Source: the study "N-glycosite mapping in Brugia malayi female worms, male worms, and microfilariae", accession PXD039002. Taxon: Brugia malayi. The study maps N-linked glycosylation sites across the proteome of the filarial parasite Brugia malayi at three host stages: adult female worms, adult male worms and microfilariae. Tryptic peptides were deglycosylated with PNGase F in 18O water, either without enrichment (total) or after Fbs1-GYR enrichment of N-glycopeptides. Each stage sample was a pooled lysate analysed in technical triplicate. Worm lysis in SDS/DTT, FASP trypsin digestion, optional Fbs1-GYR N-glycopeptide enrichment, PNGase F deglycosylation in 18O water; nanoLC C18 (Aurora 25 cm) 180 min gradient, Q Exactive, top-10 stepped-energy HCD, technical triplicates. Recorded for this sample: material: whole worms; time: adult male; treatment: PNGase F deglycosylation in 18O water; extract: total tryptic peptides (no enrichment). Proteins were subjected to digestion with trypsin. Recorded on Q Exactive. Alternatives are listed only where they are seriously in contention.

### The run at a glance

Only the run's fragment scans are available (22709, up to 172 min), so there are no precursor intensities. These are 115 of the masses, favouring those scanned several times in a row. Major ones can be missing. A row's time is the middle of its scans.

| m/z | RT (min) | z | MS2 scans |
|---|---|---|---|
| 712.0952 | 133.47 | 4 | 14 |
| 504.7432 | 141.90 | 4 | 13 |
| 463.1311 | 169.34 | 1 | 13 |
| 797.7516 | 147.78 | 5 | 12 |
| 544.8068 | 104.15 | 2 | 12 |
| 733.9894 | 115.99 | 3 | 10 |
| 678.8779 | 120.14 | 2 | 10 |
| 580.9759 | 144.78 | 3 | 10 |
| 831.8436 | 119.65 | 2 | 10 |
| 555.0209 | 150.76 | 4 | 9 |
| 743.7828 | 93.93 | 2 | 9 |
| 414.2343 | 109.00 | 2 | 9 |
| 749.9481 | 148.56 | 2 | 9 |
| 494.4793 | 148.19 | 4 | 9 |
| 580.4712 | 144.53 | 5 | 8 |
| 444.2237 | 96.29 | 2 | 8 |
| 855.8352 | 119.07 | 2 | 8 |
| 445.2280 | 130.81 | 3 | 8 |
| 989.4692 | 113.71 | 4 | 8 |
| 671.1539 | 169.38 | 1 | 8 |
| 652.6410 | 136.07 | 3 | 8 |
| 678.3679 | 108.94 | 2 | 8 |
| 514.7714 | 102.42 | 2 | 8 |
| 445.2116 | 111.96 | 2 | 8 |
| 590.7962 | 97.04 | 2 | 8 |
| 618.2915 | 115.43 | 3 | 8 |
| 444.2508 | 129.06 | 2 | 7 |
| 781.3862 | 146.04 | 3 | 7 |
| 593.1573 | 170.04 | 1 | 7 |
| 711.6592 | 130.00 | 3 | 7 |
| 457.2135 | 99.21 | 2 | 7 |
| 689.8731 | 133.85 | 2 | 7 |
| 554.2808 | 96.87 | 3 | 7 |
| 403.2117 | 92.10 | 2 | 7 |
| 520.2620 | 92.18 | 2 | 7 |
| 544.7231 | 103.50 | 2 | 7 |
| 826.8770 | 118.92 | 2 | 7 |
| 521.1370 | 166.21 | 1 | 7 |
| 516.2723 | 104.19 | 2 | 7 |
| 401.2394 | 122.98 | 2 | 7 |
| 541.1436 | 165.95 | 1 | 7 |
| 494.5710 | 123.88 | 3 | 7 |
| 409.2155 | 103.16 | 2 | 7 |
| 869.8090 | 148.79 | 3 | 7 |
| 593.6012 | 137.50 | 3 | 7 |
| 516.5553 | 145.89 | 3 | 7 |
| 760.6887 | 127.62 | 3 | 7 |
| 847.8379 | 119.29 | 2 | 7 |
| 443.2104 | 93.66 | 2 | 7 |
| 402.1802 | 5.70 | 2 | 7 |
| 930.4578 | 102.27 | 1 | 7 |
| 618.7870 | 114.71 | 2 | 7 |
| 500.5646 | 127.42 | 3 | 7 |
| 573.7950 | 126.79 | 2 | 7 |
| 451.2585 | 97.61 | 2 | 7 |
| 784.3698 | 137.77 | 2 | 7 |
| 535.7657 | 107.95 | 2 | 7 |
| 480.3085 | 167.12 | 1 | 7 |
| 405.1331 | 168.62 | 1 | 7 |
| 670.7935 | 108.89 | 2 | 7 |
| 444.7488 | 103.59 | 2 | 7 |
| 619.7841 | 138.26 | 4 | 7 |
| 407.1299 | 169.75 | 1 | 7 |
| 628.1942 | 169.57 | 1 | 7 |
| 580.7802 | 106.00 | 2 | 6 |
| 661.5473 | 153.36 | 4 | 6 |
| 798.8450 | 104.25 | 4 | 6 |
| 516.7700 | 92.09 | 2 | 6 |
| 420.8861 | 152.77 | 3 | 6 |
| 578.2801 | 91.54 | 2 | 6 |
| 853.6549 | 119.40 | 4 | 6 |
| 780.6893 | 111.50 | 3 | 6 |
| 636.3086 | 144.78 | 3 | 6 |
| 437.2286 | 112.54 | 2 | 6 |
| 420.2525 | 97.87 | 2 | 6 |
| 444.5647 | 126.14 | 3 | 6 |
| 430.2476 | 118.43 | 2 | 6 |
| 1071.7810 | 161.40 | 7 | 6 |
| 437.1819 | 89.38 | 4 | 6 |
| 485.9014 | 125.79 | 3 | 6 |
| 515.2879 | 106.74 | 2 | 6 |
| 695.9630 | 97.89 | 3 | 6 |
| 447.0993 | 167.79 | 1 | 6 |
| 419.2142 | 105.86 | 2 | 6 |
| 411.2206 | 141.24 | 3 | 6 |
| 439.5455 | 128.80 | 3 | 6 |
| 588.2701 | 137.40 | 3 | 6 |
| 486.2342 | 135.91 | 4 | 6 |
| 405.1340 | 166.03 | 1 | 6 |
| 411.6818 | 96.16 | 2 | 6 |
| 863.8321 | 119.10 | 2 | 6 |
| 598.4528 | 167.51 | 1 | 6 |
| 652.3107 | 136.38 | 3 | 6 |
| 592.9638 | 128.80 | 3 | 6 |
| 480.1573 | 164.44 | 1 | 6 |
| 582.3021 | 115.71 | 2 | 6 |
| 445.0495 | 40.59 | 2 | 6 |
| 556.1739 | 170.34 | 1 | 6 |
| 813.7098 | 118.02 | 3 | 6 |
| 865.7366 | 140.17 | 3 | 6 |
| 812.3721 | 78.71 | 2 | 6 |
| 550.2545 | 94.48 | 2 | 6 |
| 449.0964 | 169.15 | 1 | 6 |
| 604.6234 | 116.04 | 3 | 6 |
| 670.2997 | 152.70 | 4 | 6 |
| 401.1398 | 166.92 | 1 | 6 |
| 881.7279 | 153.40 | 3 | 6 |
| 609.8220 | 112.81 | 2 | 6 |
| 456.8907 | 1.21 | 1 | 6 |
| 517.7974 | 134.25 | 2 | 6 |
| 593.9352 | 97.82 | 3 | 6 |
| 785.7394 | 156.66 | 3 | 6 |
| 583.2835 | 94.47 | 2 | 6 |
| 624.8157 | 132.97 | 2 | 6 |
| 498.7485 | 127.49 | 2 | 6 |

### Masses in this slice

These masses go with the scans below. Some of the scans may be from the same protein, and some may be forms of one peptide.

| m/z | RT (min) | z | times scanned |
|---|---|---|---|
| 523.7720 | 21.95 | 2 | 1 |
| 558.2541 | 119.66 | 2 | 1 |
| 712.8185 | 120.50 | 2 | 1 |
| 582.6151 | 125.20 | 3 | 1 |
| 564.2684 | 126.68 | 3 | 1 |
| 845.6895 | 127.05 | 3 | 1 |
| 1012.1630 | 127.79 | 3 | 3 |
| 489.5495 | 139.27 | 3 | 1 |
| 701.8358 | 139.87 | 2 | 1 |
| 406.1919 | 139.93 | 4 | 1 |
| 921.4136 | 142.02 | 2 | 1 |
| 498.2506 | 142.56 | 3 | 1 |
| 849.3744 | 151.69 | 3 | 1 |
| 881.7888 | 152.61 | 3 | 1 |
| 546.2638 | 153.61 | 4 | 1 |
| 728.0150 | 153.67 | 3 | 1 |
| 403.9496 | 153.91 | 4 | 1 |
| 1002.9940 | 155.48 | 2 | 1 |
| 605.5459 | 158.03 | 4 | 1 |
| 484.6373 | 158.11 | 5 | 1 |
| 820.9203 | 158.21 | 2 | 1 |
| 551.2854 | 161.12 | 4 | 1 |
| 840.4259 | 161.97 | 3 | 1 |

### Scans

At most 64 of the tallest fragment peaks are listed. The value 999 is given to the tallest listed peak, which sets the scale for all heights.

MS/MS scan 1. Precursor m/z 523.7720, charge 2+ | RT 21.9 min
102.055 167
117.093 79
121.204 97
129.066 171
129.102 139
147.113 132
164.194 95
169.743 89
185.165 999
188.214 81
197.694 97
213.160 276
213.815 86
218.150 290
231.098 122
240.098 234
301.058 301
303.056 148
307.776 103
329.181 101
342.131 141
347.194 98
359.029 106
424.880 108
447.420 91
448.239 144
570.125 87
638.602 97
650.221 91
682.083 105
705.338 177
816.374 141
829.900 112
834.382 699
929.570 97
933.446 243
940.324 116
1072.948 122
Annotated peaks: 102.06 = imm. E | 129.10 = y1-H2O | 147.11 = y1 | 185.17 = a2 | 213.16 = b2 | 218.15 = y2 | 231.10 = internal ET | 329.18 = y3-H2O | 347.19 = y3 | 448.24 = y4 | 705.34 = y6 | 816.37 = y7-H2O | 834.38 = y7 | 933.45 = y8
Candidates: {"IVEQETEAK": "near certain, 99%"}
Source protein: Uncharacterized protein (Bm10521, A0A4E9FPK5)

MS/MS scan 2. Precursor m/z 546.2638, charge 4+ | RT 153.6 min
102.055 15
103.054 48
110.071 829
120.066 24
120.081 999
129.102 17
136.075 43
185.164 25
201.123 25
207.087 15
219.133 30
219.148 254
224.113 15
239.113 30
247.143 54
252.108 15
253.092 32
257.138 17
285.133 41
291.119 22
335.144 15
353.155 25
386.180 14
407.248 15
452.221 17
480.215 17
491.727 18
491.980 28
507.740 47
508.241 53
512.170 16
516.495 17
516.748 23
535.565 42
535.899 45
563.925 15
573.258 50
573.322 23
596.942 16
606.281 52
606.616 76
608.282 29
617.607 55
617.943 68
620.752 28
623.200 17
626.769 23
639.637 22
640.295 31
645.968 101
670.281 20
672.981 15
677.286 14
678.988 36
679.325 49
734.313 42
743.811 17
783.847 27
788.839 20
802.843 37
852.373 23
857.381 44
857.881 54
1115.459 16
Annotated peaks: 102.06 = y1-H2O | 110.07 = imm. H | 120.07 = y1 | 120.08 = imm. F | 201.12 = y2-H2O | 219.13 = y2 | 219.15 = a2 | 224.11 = internal NH-CO | 239.11 = internal TH | 247.14 = b2 | 252.11 = internal NH | 253.09 = internal DH | 257.14 = internal HF-CO | 285.13 = internal HF | 335.14 = internal NTH-H2O | 353.16 = internal NTH | 386.18 = internal THF | 452.22 = internal VNTH | 480.22 = internal HDIN | 507.74 = b9-H2O++ | 508.24 = b9-NH3++ | 516.75 = b9++ | 617.61 = b16+++ | 617.94 = b16+++ isotope | 645.97 = y17+++ | 678.99 = y18+++ | 679.33 = y18+++ isotope | 743.81 = b13++ | 857.38 = b15++ | 857.88 = b15++ isotope
Candidates: {"FVNTHFTQGSDHDINHLVT": "very likely, 90%"}
Source protein: BMA-NDUF-6 (bma-nduf-6, A0A0K0JAM3)

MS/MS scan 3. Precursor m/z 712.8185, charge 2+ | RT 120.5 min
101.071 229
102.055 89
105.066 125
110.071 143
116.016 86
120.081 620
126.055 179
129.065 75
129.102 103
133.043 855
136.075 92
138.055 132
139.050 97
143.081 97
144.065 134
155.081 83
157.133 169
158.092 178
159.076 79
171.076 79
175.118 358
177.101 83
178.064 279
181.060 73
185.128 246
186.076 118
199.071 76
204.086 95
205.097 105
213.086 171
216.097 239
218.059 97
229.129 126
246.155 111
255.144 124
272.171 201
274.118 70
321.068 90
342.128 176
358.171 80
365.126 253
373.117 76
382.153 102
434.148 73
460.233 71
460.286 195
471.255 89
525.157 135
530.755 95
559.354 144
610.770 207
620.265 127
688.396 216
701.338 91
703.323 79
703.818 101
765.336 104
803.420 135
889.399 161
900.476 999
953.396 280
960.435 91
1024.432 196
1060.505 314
Annotated peaks: 102.06 = imm. E | 120.08 = imm. F | 133.04 = imm. C(cam) | 157.13 = internal LA-CO | 158.09 = y1-NH3 | 175.12 = y1 | 177.10 = a2 | 185.13 = internal LA | 205.10 = b2 | 213.09 = internal PD | 218.06 = internal GC[Carbamidomethyl] | 229.13 = y2-NH3 | 246.16 = y2 | 321.07 = internal C[Carbamidomethyl]C[Carbamidomethyl] | 342.13 = internal PDE | 365.13 = b3 | 373.12 = internal C[Carbamidomethyl]PD | 460.29 = y4 | 525.16 = b4 | 530.76 = y9++ | 559.35 = y5 | 610.77 = y10++ | 688.40 = y6 | 803.42 = y7 | 900.48 = y8 | 1060.51 = y9
Candidates: {"FGC[Carbamidomethyl]C[Carbamidomethyl]PDEVTLAR": "near certain, 99%"}
Source protein: Papilin (Bma-mig-6, A0A4E9FM26)

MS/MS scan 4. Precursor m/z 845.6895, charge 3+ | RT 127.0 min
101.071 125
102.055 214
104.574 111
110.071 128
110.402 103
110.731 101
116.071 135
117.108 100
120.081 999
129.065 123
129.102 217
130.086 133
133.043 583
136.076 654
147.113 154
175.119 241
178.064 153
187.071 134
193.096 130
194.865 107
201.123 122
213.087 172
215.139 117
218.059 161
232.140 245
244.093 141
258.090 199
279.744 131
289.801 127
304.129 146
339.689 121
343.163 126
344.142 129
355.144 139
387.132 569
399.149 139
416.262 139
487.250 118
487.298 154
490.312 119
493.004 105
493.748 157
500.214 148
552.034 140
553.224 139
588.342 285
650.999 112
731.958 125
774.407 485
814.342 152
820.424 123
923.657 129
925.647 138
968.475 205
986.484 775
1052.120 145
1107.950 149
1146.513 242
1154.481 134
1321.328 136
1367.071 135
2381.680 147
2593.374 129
Annotated peaks: 102.06 = imm. E | 120.08 = imm. F | 133.04 = imm. C(cam) | 136.08 = imm. Y | 175.12 = y1 | 187.07 = internal GE | 201.12 = internal LS | 213.09 = internal PD | 218.06 = internal GC[Carbamidomethyl] | 232.14 = y2 | 258.09 = internal PC[Carbamidomethyl] | 304.13 = b3-H2O | 387.13 = internal PC[Carbamidomethyl]E | 399.15 = internal PDGE | 416.26 = y4 | 487.30 = y5 | 493.75 = y10++ | 500.21 = internal PC[Carbamidomethyl]EL | 588.34 = y6 | 774.41 = y8 | 814.34 = y15++ | 968.48 = y10-H2O | 986.48 = y10 | 1146.51 = y11 | 1154.48 = b10-H2O
Candidates: {"SSFPC[Carbamidomethyl]ELSTYGC[Carbamidomethyl]C[Carbamidomethyl]PDGETAALGR": "very likely, 90%"}
Source protein: Papilin (Bma-mig-6, A0A4E9FM26)

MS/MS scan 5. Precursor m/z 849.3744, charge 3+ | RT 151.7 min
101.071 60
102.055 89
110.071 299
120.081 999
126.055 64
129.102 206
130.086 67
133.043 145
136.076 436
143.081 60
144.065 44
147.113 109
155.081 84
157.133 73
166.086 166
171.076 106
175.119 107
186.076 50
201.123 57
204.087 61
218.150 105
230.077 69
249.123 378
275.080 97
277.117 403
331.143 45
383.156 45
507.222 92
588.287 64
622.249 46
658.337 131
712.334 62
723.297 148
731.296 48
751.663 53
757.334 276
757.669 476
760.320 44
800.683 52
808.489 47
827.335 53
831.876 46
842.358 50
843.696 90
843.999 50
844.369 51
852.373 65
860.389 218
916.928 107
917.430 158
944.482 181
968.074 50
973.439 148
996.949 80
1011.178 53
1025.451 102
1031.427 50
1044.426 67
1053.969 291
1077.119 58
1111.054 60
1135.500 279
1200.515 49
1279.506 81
Annotated peaks: 102.06 = imm. E | 110.07 = imm. H | 120.08 = imm. F | 129.10 = y1-H2O | 130.09 = y1-NH3 | 133.04 = imm. C(cam) | 136.08 = imm. Y | 147.11 = y1 | 201.12 = y2-NH3 | 218.15 = y2 | 249.12 = a2 | 275.08 = internal GGC[Carbamidomethyl] | 277.12 = b2 | 331.14 = internal GC[Carbamidomethyl]L | 507.22 = y4 | 622.25 = y5 | 723.30 = y6 | 757.33 = y20+++ | 757.67 = y20+++ isotope | 827.34 = b7 | 831.88 = y14++ | 843.70 = p-NH3+++ | 860.39 = y15++ | 916.93 = y16++ | 917.43 = y16++ isotope | 973.44 = y8 | 996.95 = y17++ | 1025.45 = y18++ | 1053.97 = y19++ | 1135.50 = y20++
Candidates: {"FEYGGC[Carbamidomethyl]LGNSNNFLHLTDC[Carbamidomethyl]EAK": "near certain, 99%"}
Source protein: Papilin (Bma-mig-6, A0A4E9FM26)

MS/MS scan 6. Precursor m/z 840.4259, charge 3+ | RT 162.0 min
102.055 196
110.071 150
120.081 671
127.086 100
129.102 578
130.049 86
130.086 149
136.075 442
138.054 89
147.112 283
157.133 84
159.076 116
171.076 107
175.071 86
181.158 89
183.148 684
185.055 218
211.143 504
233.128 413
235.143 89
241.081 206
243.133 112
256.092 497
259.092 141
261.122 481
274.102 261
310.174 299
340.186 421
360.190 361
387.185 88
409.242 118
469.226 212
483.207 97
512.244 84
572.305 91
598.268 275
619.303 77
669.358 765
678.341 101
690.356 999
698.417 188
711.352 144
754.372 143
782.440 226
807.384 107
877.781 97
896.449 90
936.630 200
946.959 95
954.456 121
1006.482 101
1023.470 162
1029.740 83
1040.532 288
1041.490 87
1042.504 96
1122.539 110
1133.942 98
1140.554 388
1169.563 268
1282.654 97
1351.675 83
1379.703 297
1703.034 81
Annotated peaks: 102.06 = imm. E | 120.08 = imm. F | 129.10 = y1-H2O | 130.09 = y1-NH3 | 136.08 = imm. Y | 147.11 = y1 | 159.08 = internal SA | 175.07 = a2 | 183.15 = internal PL-CO | 185.06 = b2-H2O | 211.14 = internal PL | 233.13 = internal PY-CO | 241.08 = internal EE-H2O | 243.13 = internal LE | 256.09 = b3-H2O | 259.09 = internal EE | 261.12 = internal PY | 274.10 = b3 | 310.17 = y2 | 340.19 = internal PLE | 360.19 = internal PYV | 387.19 = b4 | 409.24 = y3 | 469.23 = internal PLEE | 512.24 = b9-H2O++ | 572.31 = y4 | 598.27 = internal PLEEE | 619.30 = b11++ | 669.36 = y5 | 678.34 = b6 | 690.36 = y11++ | 711.35 = internal PLEEEI | 782.44 = y6 | 807.38 = b7 | 954.46 = b8 | 1023.47 = b9-H2O | 1040.53 = y8 | 1041.49 = b9 | 1122.54 = b10-H2O | 1140.55 = b10 | 1169.56 = y9 | 1282.65 = y10 | 1379.70 = y11
Candidates: {"DSAIKYEFSVPLEEEIPYVYK": "near certain, 99%"}
Source protein: Papilin (Bma-mig-6, A0A4E9FM26)

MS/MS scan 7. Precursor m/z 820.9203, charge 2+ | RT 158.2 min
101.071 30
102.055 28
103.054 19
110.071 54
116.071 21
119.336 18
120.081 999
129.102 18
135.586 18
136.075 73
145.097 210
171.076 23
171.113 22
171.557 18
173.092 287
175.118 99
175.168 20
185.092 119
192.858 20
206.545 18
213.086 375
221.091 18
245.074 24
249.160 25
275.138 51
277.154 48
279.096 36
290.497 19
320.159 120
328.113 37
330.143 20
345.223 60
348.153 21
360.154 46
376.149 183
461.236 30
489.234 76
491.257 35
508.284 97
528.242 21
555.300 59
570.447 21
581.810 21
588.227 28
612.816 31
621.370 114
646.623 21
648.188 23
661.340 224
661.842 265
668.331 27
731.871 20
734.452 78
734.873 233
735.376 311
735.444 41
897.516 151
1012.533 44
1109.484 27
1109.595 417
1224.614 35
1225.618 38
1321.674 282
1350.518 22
Annotated peaks: 120.08 = imm. F | 136.08 = imm. Y | 145.10 = a2 | 171.11 = internal GL | 173.09 = b2 | 175.12 = y1 | 185.09 = internal PD-CO | 213.09 = internal PD | 221.09 = internal YG | 249.16 = internal YL-CO | 277.15 = internal YL | 279.10 = internal DY | 320.16 = b3 | 328.11 = internal DPD | 345.22 = y3 | 360.15 = internal FPD | 376.15 = internal PDY | 489.23 = internal PDYL | 491.26 = y4-NH3 | 508.28 = y4 | 555.30 = y9++ | 588.23 = internal PDPDY | 612.82 = y10++ | 621.37 = y5 | 661.34 = y11++ | 661.84 = y11++ isotope | 734.45 = y6 | 734.87 = y12++ | 735.38 = y12++ isotope | 897.52 = y7 | 1012.53 = y8 | 1109.60 = y9 | 1224.61 = y10 | 1225.62 = y10 isotope | 1321.67 = y11
Candidates: {"TAFPDPDYLIYGLR": "near certain, 99%"}
Source protein: Uncharacterized protein (Bm10521, A0A4E9FPK5)

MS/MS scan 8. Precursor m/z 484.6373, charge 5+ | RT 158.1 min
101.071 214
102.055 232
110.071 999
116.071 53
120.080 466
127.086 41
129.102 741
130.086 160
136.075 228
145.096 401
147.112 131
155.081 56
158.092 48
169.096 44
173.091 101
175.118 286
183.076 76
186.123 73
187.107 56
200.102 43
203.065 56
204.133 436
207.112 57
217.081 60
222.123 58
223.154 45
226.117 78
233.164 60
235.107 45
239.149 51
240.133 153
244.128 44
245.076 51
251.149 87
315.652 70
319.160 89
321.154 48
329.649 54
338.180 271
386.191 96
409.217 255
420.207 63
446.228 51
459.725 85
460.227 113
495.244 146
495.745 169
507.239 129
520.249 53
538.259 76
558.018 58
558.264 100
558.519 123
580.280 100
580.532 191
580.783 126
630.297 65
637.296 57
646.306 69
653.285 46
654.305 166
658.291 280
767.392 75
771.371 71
Annotated peaks: 101.07 = imm. Q | 102.06 = imm. E | 110.07 = imm. H | 120.08 = imm. F | 129.10 = y1-H2O | 130.09 = y1-NH3 | 145.10 = a2 | 147.11 = y1 | 155.08 = b2-H2O | 173.09 = b2 | 186.12 = y2-H2O | 187.11 = y2-NH3 | 204.13 = y2 | 319.16 = y3 | 420.21 = y4 | 507.24 = y5 | 637.30 = b11++ | 654.31 = y6 | 767.39 = y7
Candidates: {"TAQKEELDKDDELHLFSTDGK": "very likely, 90%"}
Source protein: Uncharacterized protein (Bm10521, A0A4E9FPK5)

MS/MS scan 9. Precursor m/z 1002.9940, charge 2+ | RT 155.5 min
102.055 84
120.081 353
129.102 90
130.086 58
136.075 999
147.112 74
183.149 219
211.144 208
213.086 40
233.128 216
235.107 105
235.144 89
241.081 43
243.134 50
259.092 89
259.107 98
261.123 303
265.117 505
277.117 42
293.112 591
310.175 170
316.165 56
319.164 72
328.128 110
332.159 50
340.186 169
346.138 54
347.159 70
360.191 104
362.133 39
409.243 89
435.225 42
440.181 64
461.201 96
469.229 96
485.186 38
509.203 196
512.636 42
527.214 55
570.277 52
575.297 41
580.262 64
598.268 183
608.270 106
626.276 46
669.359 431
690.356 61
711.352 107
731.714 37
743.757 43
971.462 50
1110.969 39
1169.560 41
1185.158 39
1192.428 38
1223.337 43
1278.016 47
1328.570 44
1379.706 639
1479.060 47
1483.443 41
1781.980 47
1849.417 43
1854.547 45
Compared with scan 6, this peptide measures about 514.28 Da lighter. The peaks in common include scan 6's y1, y2, y3, y5, y9, y11 and y11++. Moved by the same mass: scan 6's b8 to 440.18 (b3 here), b9 to 527.21 (b4 here), b10 to 626.28 (b5 here).
Annotated peaks: 102.06 = imm. E | 120.08 = imm. F | 129.10 = y1-H2O | 130.09 = y1-NH3 | 136.08 = imm. Y | 147.11 = y1 | 183.15 = internal PL-CO | 211.14 = internal PL | 233.13 = internal PY-CO | 235.11 = internal FS | 241.08 = internal EE-H2O | 243.13 = internal LE | 259.09 = internal EE | 259.11 = internal EF-H2O | 261.12 = internal PY | 265.12 = a2 | 277.12 = internal EF | 293.11 = b2 | 310.18 = y2 | 340.19 = internal PLE | 360.19 = internal PYV | 409.24 = y3 | 440.18 = b3 | 469.23 = internal PLEE | 509.20 = b4-H2O | 527.21 = b4 | 598.27 = internal PLEEE | 608.27 = b5-H2O | 626.28 = b5 | 669.36 = y5 | 690.36 = y11++ | 711.35 = internal PLEEEI | 1169.56 = y9 | 1379.71 = y11
Candidates: {"YEFSVPLEEEIPYVYK": "near certain, 99%"}
Source protein: Papilin (Bma-mig-6, A0A4E9FM26)

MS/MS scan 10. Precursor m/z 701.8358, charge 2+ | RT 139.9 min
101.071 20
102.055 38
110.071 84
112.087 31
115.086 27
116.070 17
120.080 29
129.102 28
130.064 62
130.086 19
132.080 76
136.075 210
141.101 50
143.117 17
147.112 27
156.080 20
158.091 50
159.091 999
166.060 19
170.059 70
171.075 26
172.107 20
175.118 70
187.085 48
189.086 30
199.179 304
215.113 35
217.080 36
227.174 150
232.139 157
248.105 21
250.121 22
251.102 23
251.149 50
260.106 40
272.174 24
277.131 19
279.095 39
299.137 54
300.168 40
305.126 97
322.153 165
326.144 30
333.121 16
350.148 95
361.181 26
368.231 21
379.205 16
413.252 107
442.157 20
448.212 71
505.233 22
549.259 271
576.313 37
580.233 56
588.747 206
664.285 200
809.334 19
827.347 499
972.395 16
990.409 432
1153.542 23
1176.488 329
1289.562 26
Annotated peaks: 102.06 = imm. E | 112.09 = imm. R-NH3 | 136.08 = imm. Y | 158.09 = y1-NH3 | 159.09 = imm. W | 171.08 = internal TS-H2O | 175.12 = y1 | 189.09 = internal TS | 199.18 = a2 | 215.11 = y2-NH3 | 217.08 = internal DT | 227.17 = b2 | 232.14 = y2 | 251.10 = internal YD-CO | 272.17 = internal LW-CO | 279.10 = internal YD | 300.17 = internal LW | 322.15 = internal WY-CO | 350.15 = internal WY | 361.18 = y3 | 413.25 = b3 | 442.16 = internal YYD | 448.21 = y4 | 549.26 = y5 | 576.31 = b4 | 580.23 = y9-NH3++ | 588.75 = y9++ | 664.29 = y6 | 809.33 = y7-H2O | 827.35 = y7 | 972.40 = y8-H2O | 990.41 = y8 | 1176.49 = y9 | 1289.56 = y10
Candidates: {"LLWYYDTSEGR": "near certain, 99%"}
Source protein: Papilin (Bma-mig-6, A0A4E9FM26)

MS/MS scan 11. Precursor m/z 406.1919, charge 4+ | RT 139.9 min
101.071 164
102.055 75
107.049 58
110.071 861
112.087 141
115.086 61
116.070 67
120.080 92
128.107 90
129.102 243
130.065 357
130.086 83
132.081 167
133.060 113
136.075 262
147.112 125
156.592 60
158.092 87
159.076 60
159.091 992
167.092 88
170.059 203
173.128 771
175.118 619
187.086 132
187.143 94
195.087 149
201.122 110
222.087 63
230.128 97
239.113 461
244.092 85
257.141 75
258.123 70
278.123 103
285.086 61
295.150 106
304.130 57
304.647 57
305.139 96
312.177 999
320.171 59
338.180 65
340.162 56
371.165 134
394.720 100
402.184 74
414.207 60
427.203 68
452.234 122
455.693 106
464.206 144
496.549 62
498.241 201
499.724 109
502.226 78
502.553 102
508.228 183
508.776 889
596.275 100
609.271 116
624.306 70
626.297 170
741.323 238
Annotated peaks: 101.07 = imm. Q | 110.07 = imm. H | 112.09 = imm. R-NH3 | 156.59 = y2++ | 158.09 = y1-NH3 | 159.08 = internal TG | 159.09 = imm. W | 173.13 = a2 | 175.12 = y1 | 201.12 = b2 | 230.13 = internal AW-CO | 239.11 = internal TH | 244.09 = internal DQ | 258.12 = internal AW | 295.15 = y2-NH3 | 304.65 = y5-H2O++ | 305.14 = y5-NH3++ | 312.18 = y2 | 320.17 = b3-H2O | 338.18 = b3 | 340.16 = internal THT | 371.17 = y6++ | 427.20 = y3 | 455.69 = y7-NH3++ | 464.21 = y7++ | 498.24 = y4 | 499.72 = y8++ | 508.23 = y13+++ | 609.27 = y5-NH3 | 624.31 = b6 | 626.30 = y5 | 741.32 = y6
Candidates: {"VTHTGQAWDQADHR": "near certain, 99%"}
Source protein: BMA-NDUF-6 (bma-nduf-6, A0A0K0JAM3)

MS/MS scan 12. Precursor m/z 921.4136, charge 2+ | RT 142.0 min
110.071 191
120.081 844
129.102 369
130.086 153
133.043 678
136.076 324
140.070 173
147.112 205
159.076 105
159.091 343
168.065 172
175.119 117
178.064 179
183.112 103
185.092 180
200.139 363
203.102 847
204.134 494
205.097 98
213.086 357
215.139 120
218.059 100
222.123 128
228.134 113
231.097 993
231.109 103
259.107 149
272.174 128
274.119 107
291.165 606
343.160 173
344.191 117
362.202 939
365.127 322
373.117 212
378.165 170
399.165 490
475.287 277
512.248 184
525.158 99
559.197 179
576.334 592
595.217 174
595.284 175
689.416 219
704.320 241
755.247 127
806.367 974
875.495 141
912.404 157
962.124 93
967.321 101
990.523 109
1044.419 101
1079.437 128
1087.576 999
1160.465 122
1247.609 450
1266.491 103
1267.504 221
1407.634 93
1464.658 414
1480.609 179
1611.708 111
Annotated peaks: 120.08 = imm. F | 129.10 = y1-H2O | 130.09 = y1-NH3 | 133.04 = imm. C(cam) | 147.11 = y1 | 159.08 = internal AS | 159.09 = imm. W | 203.10 = a2 | 204.13 = y2 | 205.10 = internal FG | 213.09 = b2-H2O | 215.14 = internal IT | 218.06 = internal GC[Carbamidomethyl] | 231.10 = b2 | 291.17 = y3 | 344.19 = y4-H2O | 362.20 = y4 | 365.13 = internal FGC[Carbamidomethyl] | 373.12 = internal C[Carbamidomethyl]PD | 378.17 = b3 | 399.17 = internal PDW | 475.29 = y5 | 512.25 = internal PDWI | 525.16 = internal FGC[Carbamidomethyl]C[Carbamidomethyl] | 559.20 = internal C[Carbamidomethyl]PDW | 576.33 = y6 | 595.22 = b5 | 689.42 = y7 | 704.32 = y12++ | 755.25 = b6 | 806.37 = y14++ | 875.50 = y8 | 912.40 = p-H2O++ | 967.32 = b8 | 990.52 = y9 | 1087.58 = y10 | 1247.61 = y11 | 1266.49 = b10 | 1407.63 = y12 | 1464.66 = y13 | 1480.61 = b12
Candidates: {"TEFGC[Carbamidomethyl]C[Carbamidomethyl]PDWITIASGK": "near certain, 99%"}
Source protein: Papilin (Bma-mig-6, A0A4E9FM26)

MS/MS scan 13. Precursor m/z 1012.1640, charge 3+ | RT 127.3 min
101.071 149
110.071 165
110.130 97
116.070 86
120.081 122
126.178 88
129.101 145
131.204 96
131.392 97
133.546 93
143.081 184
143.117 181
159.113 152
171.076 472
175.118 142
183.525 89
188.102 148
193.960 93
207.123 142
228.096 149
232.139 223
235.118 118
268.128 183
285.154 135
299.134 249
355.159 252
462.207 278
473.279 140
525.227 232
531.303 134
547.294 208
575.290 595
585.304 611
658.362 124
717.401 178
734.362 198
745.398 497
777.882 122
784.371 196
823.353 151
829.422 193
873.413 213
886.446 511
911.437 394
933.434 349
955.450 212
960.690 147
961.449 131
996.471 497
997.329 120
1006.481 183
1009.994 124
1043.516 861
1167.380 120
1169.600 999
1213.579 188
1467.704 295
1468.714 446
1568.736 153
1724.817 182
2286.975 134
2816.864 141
Annotated peaks: none
Candidates: no reliable match

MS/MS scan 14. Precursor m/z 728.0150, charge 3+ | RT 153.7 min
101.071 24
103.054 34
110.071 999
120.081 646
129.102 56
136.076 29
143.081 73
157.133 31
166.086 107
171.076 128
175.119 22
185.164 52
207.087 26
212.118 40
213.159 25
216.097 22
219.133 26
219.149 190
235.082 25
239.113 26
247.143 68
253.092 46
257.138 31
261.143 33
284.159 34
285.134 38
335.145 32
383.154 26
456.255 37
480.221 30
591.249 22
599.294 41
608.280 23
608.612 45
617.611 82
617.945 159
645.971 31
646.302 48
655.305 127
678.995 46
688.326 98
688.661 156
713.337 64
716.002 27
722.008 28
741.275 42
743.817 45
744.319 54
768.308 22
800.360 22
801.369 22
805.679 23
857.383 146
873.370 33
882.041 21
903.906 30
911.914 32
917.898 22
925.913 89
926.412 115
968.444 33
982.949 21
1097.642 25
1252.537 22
Same neutral mass as scan 2, in a different charge state and at about the same time. Shared peaks include that scan's b2, b13++, b15++, y2, y17+++ and y18+++.
Annotated peaks: 101.07 = imm. Q | 110.07 = imm. H | 120.08 = imm. F | 185.16 = internal LV-CO | 213.16 = internal LV | 216.10 = internal NT | 219.13 = y2 | 219.15 = a2 | 239.11 = internal TH | 247.14 = b2 | 253.09 = internal DH | 257.14 = internal HF-CO | 285.13 = internal HF | 480.22 = internal HDIN | 599.29 = b5 | 645.97 = y17+++ | 646.30 = y17+++ isotope | 679.00 = y18+++ | 722.01 = p-H2O+++ | 743.82 = b13++ | 744.32 = b13++ isotope | 800.36 = b14++ | 857.38 = b15++ | 925.91 = b16++ | 926.41 = b16++ isotope | 968.44 = y17++
Candidates: {"FVNTHFTQGSDHDINHLVT": "very likely, 90%"}
Source protein: BMA-NDUF-6 (bma-nduf-6, A0A0K0JAM3)

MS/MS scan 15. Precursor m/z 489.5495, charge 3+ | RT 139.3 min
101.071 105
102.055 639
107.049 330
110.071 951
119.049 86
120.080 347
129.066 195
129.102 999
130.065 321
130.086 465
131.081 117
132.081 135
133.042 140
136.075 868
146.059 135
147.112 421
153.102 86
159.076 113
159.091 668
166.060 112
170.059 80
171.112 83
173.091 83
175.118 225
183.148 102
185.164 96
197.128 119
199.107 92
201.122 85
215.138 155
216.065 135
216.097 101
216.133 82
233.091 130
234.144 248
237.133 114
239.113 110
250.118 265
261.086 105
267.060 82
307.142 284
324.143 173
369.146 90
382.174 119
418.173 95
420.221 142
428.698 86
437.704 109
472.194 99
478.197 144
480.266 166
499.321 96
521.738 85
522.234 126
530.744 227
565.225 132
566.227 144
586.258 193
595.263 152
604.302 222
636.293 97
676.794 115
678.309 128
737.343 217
Annotated peaks: 102.06 = imm. E | 110.07 = imm. H | 129.10 = y1-H2O | 130.09 = y1-NH3 | 136.08 = imm. Y | 147.11 = y1 | 159.09 = imm. W | 216.13 = y2-H2O | 234.14 = y2 | 239.11 = internal HT | 250.12 = a2 | 261.09 = b2-NH3 | 324.14 = internal WH | 420.22 = y3 | 428.70 = y7-H2O++ | 437.70 = y7++ | 521.74 = y8-H2O++ | 522.23 = y8-NH3++ | 530.74 = y8++ | 586.26 = y9-H2O++ | 595.26 = y9++ | 636.29 = y5 | 676.79 = y10++ | 737.34 = y6
Candidates: {"NYEWHTSEWSK": "near certain, 99%"}
Source protein: Papilin (Bma-mig-6, A0A4E9FM26)

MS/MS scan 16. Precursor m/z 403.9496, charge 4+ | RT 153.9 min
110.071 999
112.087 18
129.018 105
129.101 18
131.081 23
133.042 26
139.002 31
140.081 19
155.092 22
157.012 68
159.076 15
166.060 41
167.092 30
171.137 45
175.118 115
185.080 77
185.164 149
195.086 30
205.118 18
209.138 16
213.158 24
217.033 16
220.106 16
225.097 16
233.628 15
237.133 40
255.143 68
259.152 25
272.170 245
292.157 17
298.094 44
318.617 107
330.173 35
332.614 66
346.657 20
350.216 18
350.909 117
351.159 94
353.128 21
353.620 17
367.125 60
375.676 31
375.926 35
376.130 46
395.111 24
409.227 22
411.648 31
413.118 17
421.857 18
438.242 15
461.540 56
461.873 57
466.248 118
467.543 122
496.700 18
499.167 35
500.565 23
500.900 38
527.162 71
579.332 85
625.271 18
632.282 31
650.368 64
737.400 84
Annotated peaks: 110.07 = imm. H | 112.09 = imm. R-NH3 | 131.08 = internal SA-CO | 133.04 = imm. C(cam) | 159.08 = internal SA | 167.09 = internal GH-CO | 175.12 = y1 | 185.16 = a2 | 195.09 = internal GH | 205.12 = y3++ | 209.14 = internal VH-CO | 213.16 = b2 | 225.10 = internal HS | 233.63 = y4++ | 237.13 = internal VH | 255.14 = y2-NH3 | 272.17 = y2 | 292.16 = y8+++ | 298.09 = internal HC[Carbamidomethyl] | 330.17 = y10+++ | 350.22 = b3 | 350.91 = y13++++ | 351.16 = y13++++ isotope | 375.68 = y14++++ | 375.93 = y14++++ isotope | 409.23 = y3 | 413.12 = internal HC[Carbamidomethyl]D | 421.86 = y12+++ | 466.25 = y4 | 467.54 = y13+++ | 500.57 = y14+++ | 500.90 = y14+++ isotope | 579.33 = y5 | 625.27 = b5 | 632.28 = y12++ | 650.37 = y6 | 737.40 = y7
Candidates: {"IVHC[Carbamidomethyl]DGGHSALGHPR": "near certain, 99%"}
Source protein: BMA-NDUF-6 (bma-nduf-6, A0A0K0JAM3)

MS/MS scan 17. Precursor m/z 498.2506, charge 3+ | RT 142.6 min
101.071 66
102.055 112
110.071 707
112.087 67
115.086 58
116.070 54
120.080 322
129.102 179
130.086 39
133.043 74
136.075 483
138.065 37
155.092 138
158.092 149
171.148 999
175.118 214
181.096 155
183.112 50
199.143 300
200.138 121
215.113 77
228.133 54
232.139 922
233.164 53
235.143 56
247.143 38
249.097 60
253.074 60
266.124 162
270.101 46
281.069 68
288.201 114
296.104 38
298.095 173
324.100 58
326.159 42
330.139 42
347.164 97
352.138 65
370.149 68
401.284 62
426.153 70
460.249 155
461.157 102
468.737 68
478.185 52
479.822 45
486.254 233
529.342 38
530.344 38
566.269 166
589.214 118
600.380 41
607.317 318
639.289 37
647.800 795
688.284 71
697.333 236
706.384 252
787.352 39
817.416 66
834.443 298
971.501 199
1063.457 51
Annotated peaks: 101.07 = imm. Q | 110.07 = imm. H | 112.09 = imm. R-NH3 | 120.08 = imm. F | 133.04 = imm. C(cam) | 136.08 = imm. Y | 158.09 = y1-NH3 | 171.15 = a2 | 175.12 = y1 | 199.14 = b2 | 200.14 = internal QV-CO | 215.11 = y2-NH3 | 228.13 = internal QV | 232.14 = y2 | 247.14 = internal VF | 266.12 = internal HQ | 270.10 = internal C[Carbamidomethyl]H-CO | 296.10 = internal YC[Carbamidomethyl]-CO | 298.10 = internal C[Carbamidomethyl]H | 324.10 = internal YC[Carbamidomethyl] | 330.14 = y3-NH3 | 347.16 = y3 | 426.15 = internal C[Carbamidomethyl]HQ | 460.25 = y4 | 461.16 = internal YC[Carbamidomethyl]H | 486.25 = y8++ | 566.27 = y9++ | 589.21 = internal YC[Carbamidomethyl]HQ | 607.32 = y5 | 639.29 = y10-NH3++ | 647.80 = y10++ | 697.33 = y11++ | 706.38 = y6 | 787.35 = b6 | 817.42 = y7-NH3 | 834.44 = y7 | 971.50 = y8
Candidates: {"VVYC[Carbamidomethyl]HQVFLDGR": "near certain, 99%"}
Source protein: Papilin (Bma-mig-6, A0A4E9FM26)

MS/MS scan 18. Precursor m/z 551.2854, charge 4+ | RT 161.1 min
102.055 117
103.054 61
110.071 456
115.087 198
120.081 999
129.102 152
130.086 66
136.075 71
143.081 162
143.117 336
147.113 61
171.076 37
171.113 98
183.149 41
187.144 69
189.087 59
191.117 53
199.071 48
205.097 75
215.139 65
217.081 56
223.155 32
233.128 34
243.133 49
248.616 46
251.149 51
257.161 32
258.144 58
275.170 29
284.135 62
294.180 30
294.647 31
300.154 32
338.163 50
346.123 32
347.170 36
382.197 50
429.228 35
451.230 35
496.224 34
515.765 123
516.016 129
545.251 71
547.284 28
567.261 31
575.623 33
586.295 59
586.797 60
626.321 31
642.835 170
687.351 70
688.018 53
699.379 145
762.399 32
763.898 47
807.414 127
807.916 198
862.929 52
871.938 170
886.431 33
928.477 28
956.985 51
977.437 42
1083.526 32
Annotated peaks: 102.06 = imm. E | 110.07 = imm. H | 115.09 = a2 | 120.08 = imm. F | 129.10 = y1-H2O | 130.09 = y1-NH3 | 143.08 = b2 | 143.12 = internal GI-CO | 147.11 = y1 | 171.11 = internal GI | 189.09 = internal ES-CO | 199.07 = internal ES-H2O | 205.10 = internal FG | 215.14 = internal IE-CO | 217.08 = internal ES | 243.13 = internal IE | 257.16 = y2-H2O | 258.14 = y2-NH3 | 275.17 = y2 | 300.15 = internal GIE | 346.12 = internal ESE | 347.17 = b4 | 515.77 = y17++++ | 516.02 = y17++++ isotope | 586.30 = y9++ | 586.80 = y9++ isotope | 642.84 = y10++ | 687.35 = y17+++ | 699.38 = y11++ | 763.90 = y12++ | 807.41 = y13++ | 807.92 = y13++ isotope | 862.93 = y14-H2O++ | 871.94 = y14++ | 886.43 = y7 | 928.48 = y15++ | 956.99 = y16++
Candidates: {"AAFGIESEIIERPEFHTQK": "near certain, 99%"}
Source protein: Uncharacterized protein (Bm10521, A0A4E9FPK5)

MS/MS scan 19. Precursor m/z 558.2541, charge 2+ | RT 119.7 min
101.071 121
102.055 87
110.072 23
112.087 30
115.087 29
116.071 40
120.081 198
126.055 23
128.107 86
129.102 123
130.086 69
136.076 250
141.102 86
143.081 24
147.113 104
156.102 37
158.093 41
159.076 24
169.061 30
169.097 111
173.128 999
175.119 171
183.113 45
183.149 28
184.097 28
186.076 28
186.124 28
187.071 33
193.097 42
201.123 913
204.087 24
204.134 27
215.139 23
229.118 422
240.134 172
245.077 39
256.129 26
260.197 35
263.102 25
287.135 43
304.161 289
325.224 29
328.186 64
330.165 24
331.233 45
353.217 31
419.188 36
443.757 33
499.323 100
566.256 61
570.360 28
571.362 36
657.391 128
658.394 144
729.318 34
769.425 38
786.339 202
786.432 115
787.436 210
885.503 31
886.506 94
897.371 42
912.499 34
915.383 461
Annotated peaks: 102.06 = imm. E | 112.09 = imm. R-NH3 | 120.08 = imm. F | 136.08 = imm. Y | 158.09 = y1-NH3 | 159.08 = internal EG-CO | 169.06 = internal EG-H2O | 173.13 = a2 | 175.12 = y1 | 183.11 = b2-H2O | 187.07 = internal EG | 201.12 = b2 | 229.12 = internal VE | 245.08 = internal DE | 263.10 = internal FD | 287.14 = y2-NH3 | 304.16 = y2 | 330.17 = b3 | 419.19 = y3 | 566.26 = y4 | 729.32 = y5 | 786.34 = y6 | 897.37 = y7-H2O | 915.38 = y7
Candidates: {"TVEGYFDER": "near certain, 99%"}
Source protein: Papilin (Bma-mig-6, A0A4E9FM26)

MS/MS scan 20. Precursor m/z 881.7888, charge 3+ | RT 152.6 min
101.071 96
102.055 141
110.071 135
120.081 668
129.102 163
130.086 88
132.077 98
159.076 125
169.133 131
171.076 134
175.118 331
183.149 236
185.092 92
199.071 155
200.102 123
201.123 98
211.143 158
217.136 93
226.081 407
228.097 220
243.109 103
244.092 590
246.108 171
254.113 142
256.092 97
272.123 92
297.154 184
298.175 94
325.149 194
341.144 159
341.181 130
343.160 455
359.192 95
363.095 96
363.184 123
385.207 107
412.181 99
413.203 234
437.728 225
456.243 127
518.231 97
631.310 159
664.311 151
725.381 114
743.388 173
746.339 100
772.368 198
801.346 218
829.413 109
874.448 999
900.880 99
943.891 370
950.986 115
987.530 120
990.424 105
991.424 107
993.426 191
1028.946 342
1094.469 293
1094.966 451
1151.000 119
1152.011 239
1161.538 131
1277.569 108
Annotated peaks: 101.07 = imm. Q | 102.06 = imm. E | 120.08 = imm. F | 129.10 = y1-H2O | 130.09 = y1-NH3 | 228.10 = b3-H2O | 246.11 = b3 | 254.11 = internal PSS-H2O | 272.12 = internal PSS | 298.18 = internal LPS | 341.14 = internal PDQ | 341.18 = b4-H2O | 359.19 = b4 | 363.18 = y3 | 385.21 = internal LPSS | 412.18 = internal PDQA | 413.20 = internal SIPD | 437.73 = y8++ | 456.24 = b5 | 664.31 = y6 | 725.38 = b8-H2O | 743.39 = b8 | 874.45 = y8 | 950.99 = y17++ | 987.53 = y9
Candidates: {"SGTLPSSIPDQAFNQLIPISDVSEK": "very likely, 90%"}
Source protein: Papilin (Bma-mig-6, A0A4E9FM26)
Further peaks fit a co-eluting peptide: ENVLMAVSC[Carbamidomethyl]DTFDASKEDINNDR, 3+, precursor 881.73. Ions: 175.12 = y1 | 244.09 = b2 | 343.16 = b3 | 518.23 = y4 | 631.31 = y5 | 746.34 = y6 | 1161.54 = y10

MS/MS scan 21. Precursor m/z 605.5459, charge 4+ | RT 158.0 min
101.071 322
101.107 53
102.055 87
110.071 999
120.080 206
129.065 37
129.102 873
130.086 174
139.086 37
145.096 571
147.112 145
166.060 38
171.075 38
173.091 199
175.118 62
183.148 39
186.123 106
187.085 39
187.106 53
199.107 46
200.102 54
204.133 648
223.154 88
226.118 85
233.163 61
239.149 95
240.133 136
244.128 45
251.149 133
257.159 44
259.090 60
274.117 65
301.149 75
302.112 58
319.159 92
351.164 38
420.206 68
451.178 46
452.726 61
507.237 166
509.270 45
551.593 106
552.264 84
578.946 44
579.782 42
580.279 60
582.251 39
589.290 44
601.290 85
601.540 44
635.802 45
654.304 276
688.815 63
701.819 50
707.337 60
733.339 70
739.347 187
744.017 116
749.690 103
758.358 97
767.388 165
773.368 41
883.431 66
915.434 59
Same neutral mass as scan 8, in a different charge state and at about the same time. The peaks in common include that scan's b2, y1, y2, y3, y4, y5, y6 and y7.
Annotated peaks: 101.07 = imm. Q | 101.11 = imm. K | 102.06 = imm. E | 110.07 = imm. H | 120.08 = imm. F | 129.10 = y1-H2O | 130.09 = y1-NH3 | 145.10 = a2 | 147.11 = y1 | 173.09 = b2 | 186.12 = y2-H2O | 187.11 = y2-NH3 | 200.10 = internal AQ | 204.13 = y2 | 223.15 = internal LH-CO | 244.13 = internal DK | 251.15 = internal LH | 257.16 = internal QK | 259.09 = internal EE | 301.15 = b3 | 319.16 = y3 | 420.21 = y4 | 451.18 = internal FSTD | 452.73 = y8++ | 507.24 = y5 | 509.27 = y9++ | 551.59 = b14+++ | 579.78 = b10++ | 580.28 = y20++++ | 589.29 = b15+++ | 601.29 = p-NH3++++ | 601.54 = p-NH3++++ isotope | 654.30 = y6 | 688.82 = y12++ | 701.82 = b12++ | 739.35 = b19+++ | 749.69 = y19+++ | 758.36 = b13++ | 767.39 = y7 | 773.37 = y20+++ | 883.43 = b15++ | 915.43 = b8
Candidates: {"TAQKEELDKDDELHLFSTDGK": "near certain, 99%"}
Source protein: Uncharacterized protein (Bm10521, A0A4E9FPK5)

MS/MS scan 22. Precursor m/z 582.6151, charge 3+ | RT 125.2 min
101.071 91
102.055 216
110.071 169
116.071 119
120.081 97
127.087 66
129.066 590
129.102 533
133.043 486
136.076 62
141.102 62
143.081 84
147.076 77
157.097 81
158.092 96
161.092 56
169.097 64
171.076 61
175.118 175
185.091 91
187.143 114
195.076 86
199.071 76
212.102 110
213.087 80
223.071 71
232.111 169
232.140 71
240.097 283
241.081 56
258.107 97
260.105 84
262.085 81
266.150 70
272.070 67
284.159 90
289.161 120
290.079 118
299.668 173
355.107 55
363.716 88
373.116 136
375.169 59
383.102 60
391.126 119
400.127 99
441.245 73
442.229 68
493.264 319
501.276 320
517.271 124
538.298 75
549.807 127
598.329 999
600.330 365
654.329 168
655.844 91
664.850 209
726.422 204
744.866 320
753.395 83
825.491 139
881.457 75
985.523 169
Annotated peaks: 101.07 = imm. Q | 102.06 = a1 | 133.04 = imm. C(cam) | 141.10 = internal PA-CO | 158.09 = y1-NH3 | 169.10 = internal PA | 175.12 = y1 | 232.11 = internal C[Carbamidomethyl]V-CO | 232.14 = y2 | 240.10 = b2-H2O | 241.08 = b2-NH3 | 258.11 = b2 | 260.11 = internal C[Carbamidomethyl]V | 262.09 = internal C[Carbamidomethyl]E-CO | 266.15 = internal PPA | 272.07 = internal C[Carbamidomethyl]E-H2O | 290.08 = internal C[Carbamidomethyl]E | 299.67 = y6++ | 363.72 = y7++ | 373.12 = internal C[Carbamidomethyl]ET-H2O | 375.17 = internal TIC[Carbamidomethyl] | 391.13 = internal C[Carbamidomethyl]ET | 400.13 = b3-H2O | 493.26 = y9++ | 501.28 = y5 | 549.81 = y10++ | 598.33 = y6 | 600.33 = y11++ | 655.84 = y12-H2O++ | 664.85 = y12++ | 726.42 = y7 | 744.87 = y13++ | 825.49 = y8 | 985.52 = y9
Candidates: {"EQC[Carbamidomethyl]ETIC[Carbamidomethyl]VKPPATGR": "near certain, 99%"}
Source protein: Papilin (Bma-mig-6, A0A4E9FM26)

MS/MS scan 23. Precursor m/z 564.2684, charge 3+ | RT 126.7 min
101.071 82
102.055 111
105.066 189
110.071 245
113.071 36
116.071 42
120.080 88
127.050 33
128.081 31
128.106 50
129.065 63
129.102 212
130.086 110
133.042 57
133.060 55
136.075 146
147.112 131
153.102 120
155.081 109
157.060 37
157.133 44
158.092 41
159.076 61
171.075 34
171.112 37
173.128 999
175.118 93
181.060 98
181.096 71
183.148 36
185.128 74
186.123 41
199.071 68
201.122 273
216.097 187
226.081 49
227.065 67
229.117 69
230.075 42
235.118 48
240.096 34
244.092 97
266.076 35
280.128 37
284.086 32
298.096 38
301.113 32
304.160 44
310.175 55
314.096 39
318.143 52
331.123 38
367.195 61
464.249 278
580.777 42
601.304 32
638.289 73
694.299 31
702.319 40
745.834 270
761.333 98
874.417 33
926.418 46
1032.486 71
Annotated peaks: 101.07 = imm. Q | 110.07 = imm. H | 129.10 = y1-H2O | 130.09 = y1-NH3 | 133.04 = imm. C(cam) | 136.08 = imm. Y | 147.11 = y1 | 155.08 = internal PG | 159.08 = internal GT | 173.13 = a2 | 201.12 = b2 | 216.10 = internal SQ | 235.12 = internal HP | 244.09 = internal QD | 298.10 = internal C[Carbamidomethyl]H | 301.11 = internal DQG | 310.18 = y2 | 318.14 = internal PGY | 331.12 = internal SQD | 367.20 = y3 | 464.25 = y4 | 580.78 = y10++ | 601.30 = y5 | 638.29 = y11++ | 702.32 = y12++ | 745.83 = y13++ | 761.33 = y6 | 874.42 = y7 | 1032.49 = y9
Candidates: {"SLSQDQGTIC[Carbamidomethyl]HPGYK": "near certain, 99%"}
Source protein: Papilin (Bma-mig-6, A0A4E9FM26)

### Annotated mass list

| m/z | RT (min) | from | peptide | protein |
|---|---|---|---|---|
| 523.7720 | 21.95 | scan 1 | IVEQETEAK | Uncharacterized protein (A0A4E9FPK5) |
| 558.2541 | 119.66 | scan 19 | TVEGYFDER | Bma-mig-6 |
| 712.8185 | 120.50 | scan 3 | FGC[Carbamidomethyl]C[Carbamidomethyl]PDEVTLAR | Bma-mig-6 |
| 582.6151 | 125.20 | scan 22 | EQC[Carbamidomethyl]ETIC[Carbamidomethyl]VKPPATGR | Bma-mig-6 |
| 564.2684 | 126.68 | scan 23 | SLSQDQGTIC[Carbamidomethyl]HPGYK | Bma-mig-6 |
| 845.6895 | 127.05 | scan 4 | SSFPC[Carbamidomethyl]ELSTYGC[Carbamidomethyl]C[Carbamidomethyl]PDGETAALGR | Bma-mig-6 |
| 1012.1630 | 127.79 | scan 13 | unknown | - |
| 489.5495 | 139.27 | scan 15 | NYEWHTSEWSK | Bma-mig-6 |
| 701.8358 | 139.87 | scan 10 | LLWYYDTSEGR | Bma-mig-6 |
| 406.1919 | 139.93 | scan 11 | VTHTGQAWDQADHR | bma-nduf-6 |
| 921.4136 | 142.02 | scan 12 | TEFGC[Carbamidomethyl]C[Carbamidomethyl]PDWITIASGK | Bma-mig-6 |
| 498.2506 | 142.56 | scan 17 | VVYC[Carbamidomethyl]HQVFLDGR | Bma-mig-6 |
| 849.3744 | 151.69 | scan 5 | FEYGGC[Carbamidomethyl]LGNSNNFLHLTDC[Carbamidomethyl]EAK | Bma-mig-6 |
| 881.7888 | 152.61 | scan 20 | SGTLPSSIPDQAFNQLIPISDVSEK | Bma-mig-6 |
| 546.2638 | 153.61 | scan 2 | FVNTHFTQGSDHDINHLVT | bma-nduf-6 |
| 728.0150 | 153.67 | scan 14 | FVNTHFTQGSDHDINHLVT | bma-nduf-6 |
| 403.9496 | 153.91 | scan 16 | IVHC[Carbamidomethyl]DGGHSALGHPR | bma-nduf-6 |
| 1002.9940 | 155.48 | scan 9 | YEFSVPLEEEIPYVYK | Bma-mig-6 |
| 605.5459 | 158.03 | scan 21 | TAQKEELDKDDELHLFSTDGK | Uncharacterized protein (A0A4E9FPK5) |
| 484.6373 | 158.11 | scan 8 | TAQKEELDKDDELHLFSTDGK | Uncharacterized protein (A0A4E9FPK5) |
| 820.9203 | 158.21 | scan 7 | TAFPDPDYLIYGLR | Uncharacterized protein (A0A4E9FPK5) |
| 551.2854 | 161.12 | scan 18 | AAFGIESEIIERPEFHTQK | Uncharacterized protein (A0A4E9FPK5) |
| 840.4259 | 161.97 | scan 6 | DSAIKYEFSVPLEEEIPYVYK | Bma-mig-6 |

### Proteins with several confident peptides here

- Scans 1, 7, 8, 18 and 21: 4 peptides of Uncharacterized protein (Bm10521, A0A4E9FPK5). These scans cover residues 30-43, 326-346, 823-841 and 921-929 of its 992 residues.
- Scans 2, 11, 14 and 16: 3 peptides of BMA-NDUF-6 (bma-nduf-6, A0A0K0JAM3). These scans cover residues 38-51, 83-97 and 117-135 of its 135 residues.
- Scans 3, 4, 5, 6, 9, 10, 12, 15, 17, 19, 20, 22 and 23: 13 peptides of Papilin (Bma-mig-6, A0A4E9FM26). These scans cover residues 228-236, 335-355, 435-446, 593-603, 844-859, 877-888, 926-948, 1106-1131, 1151-1165, 1469-1493 and 1585-1606 of its 2166 residues.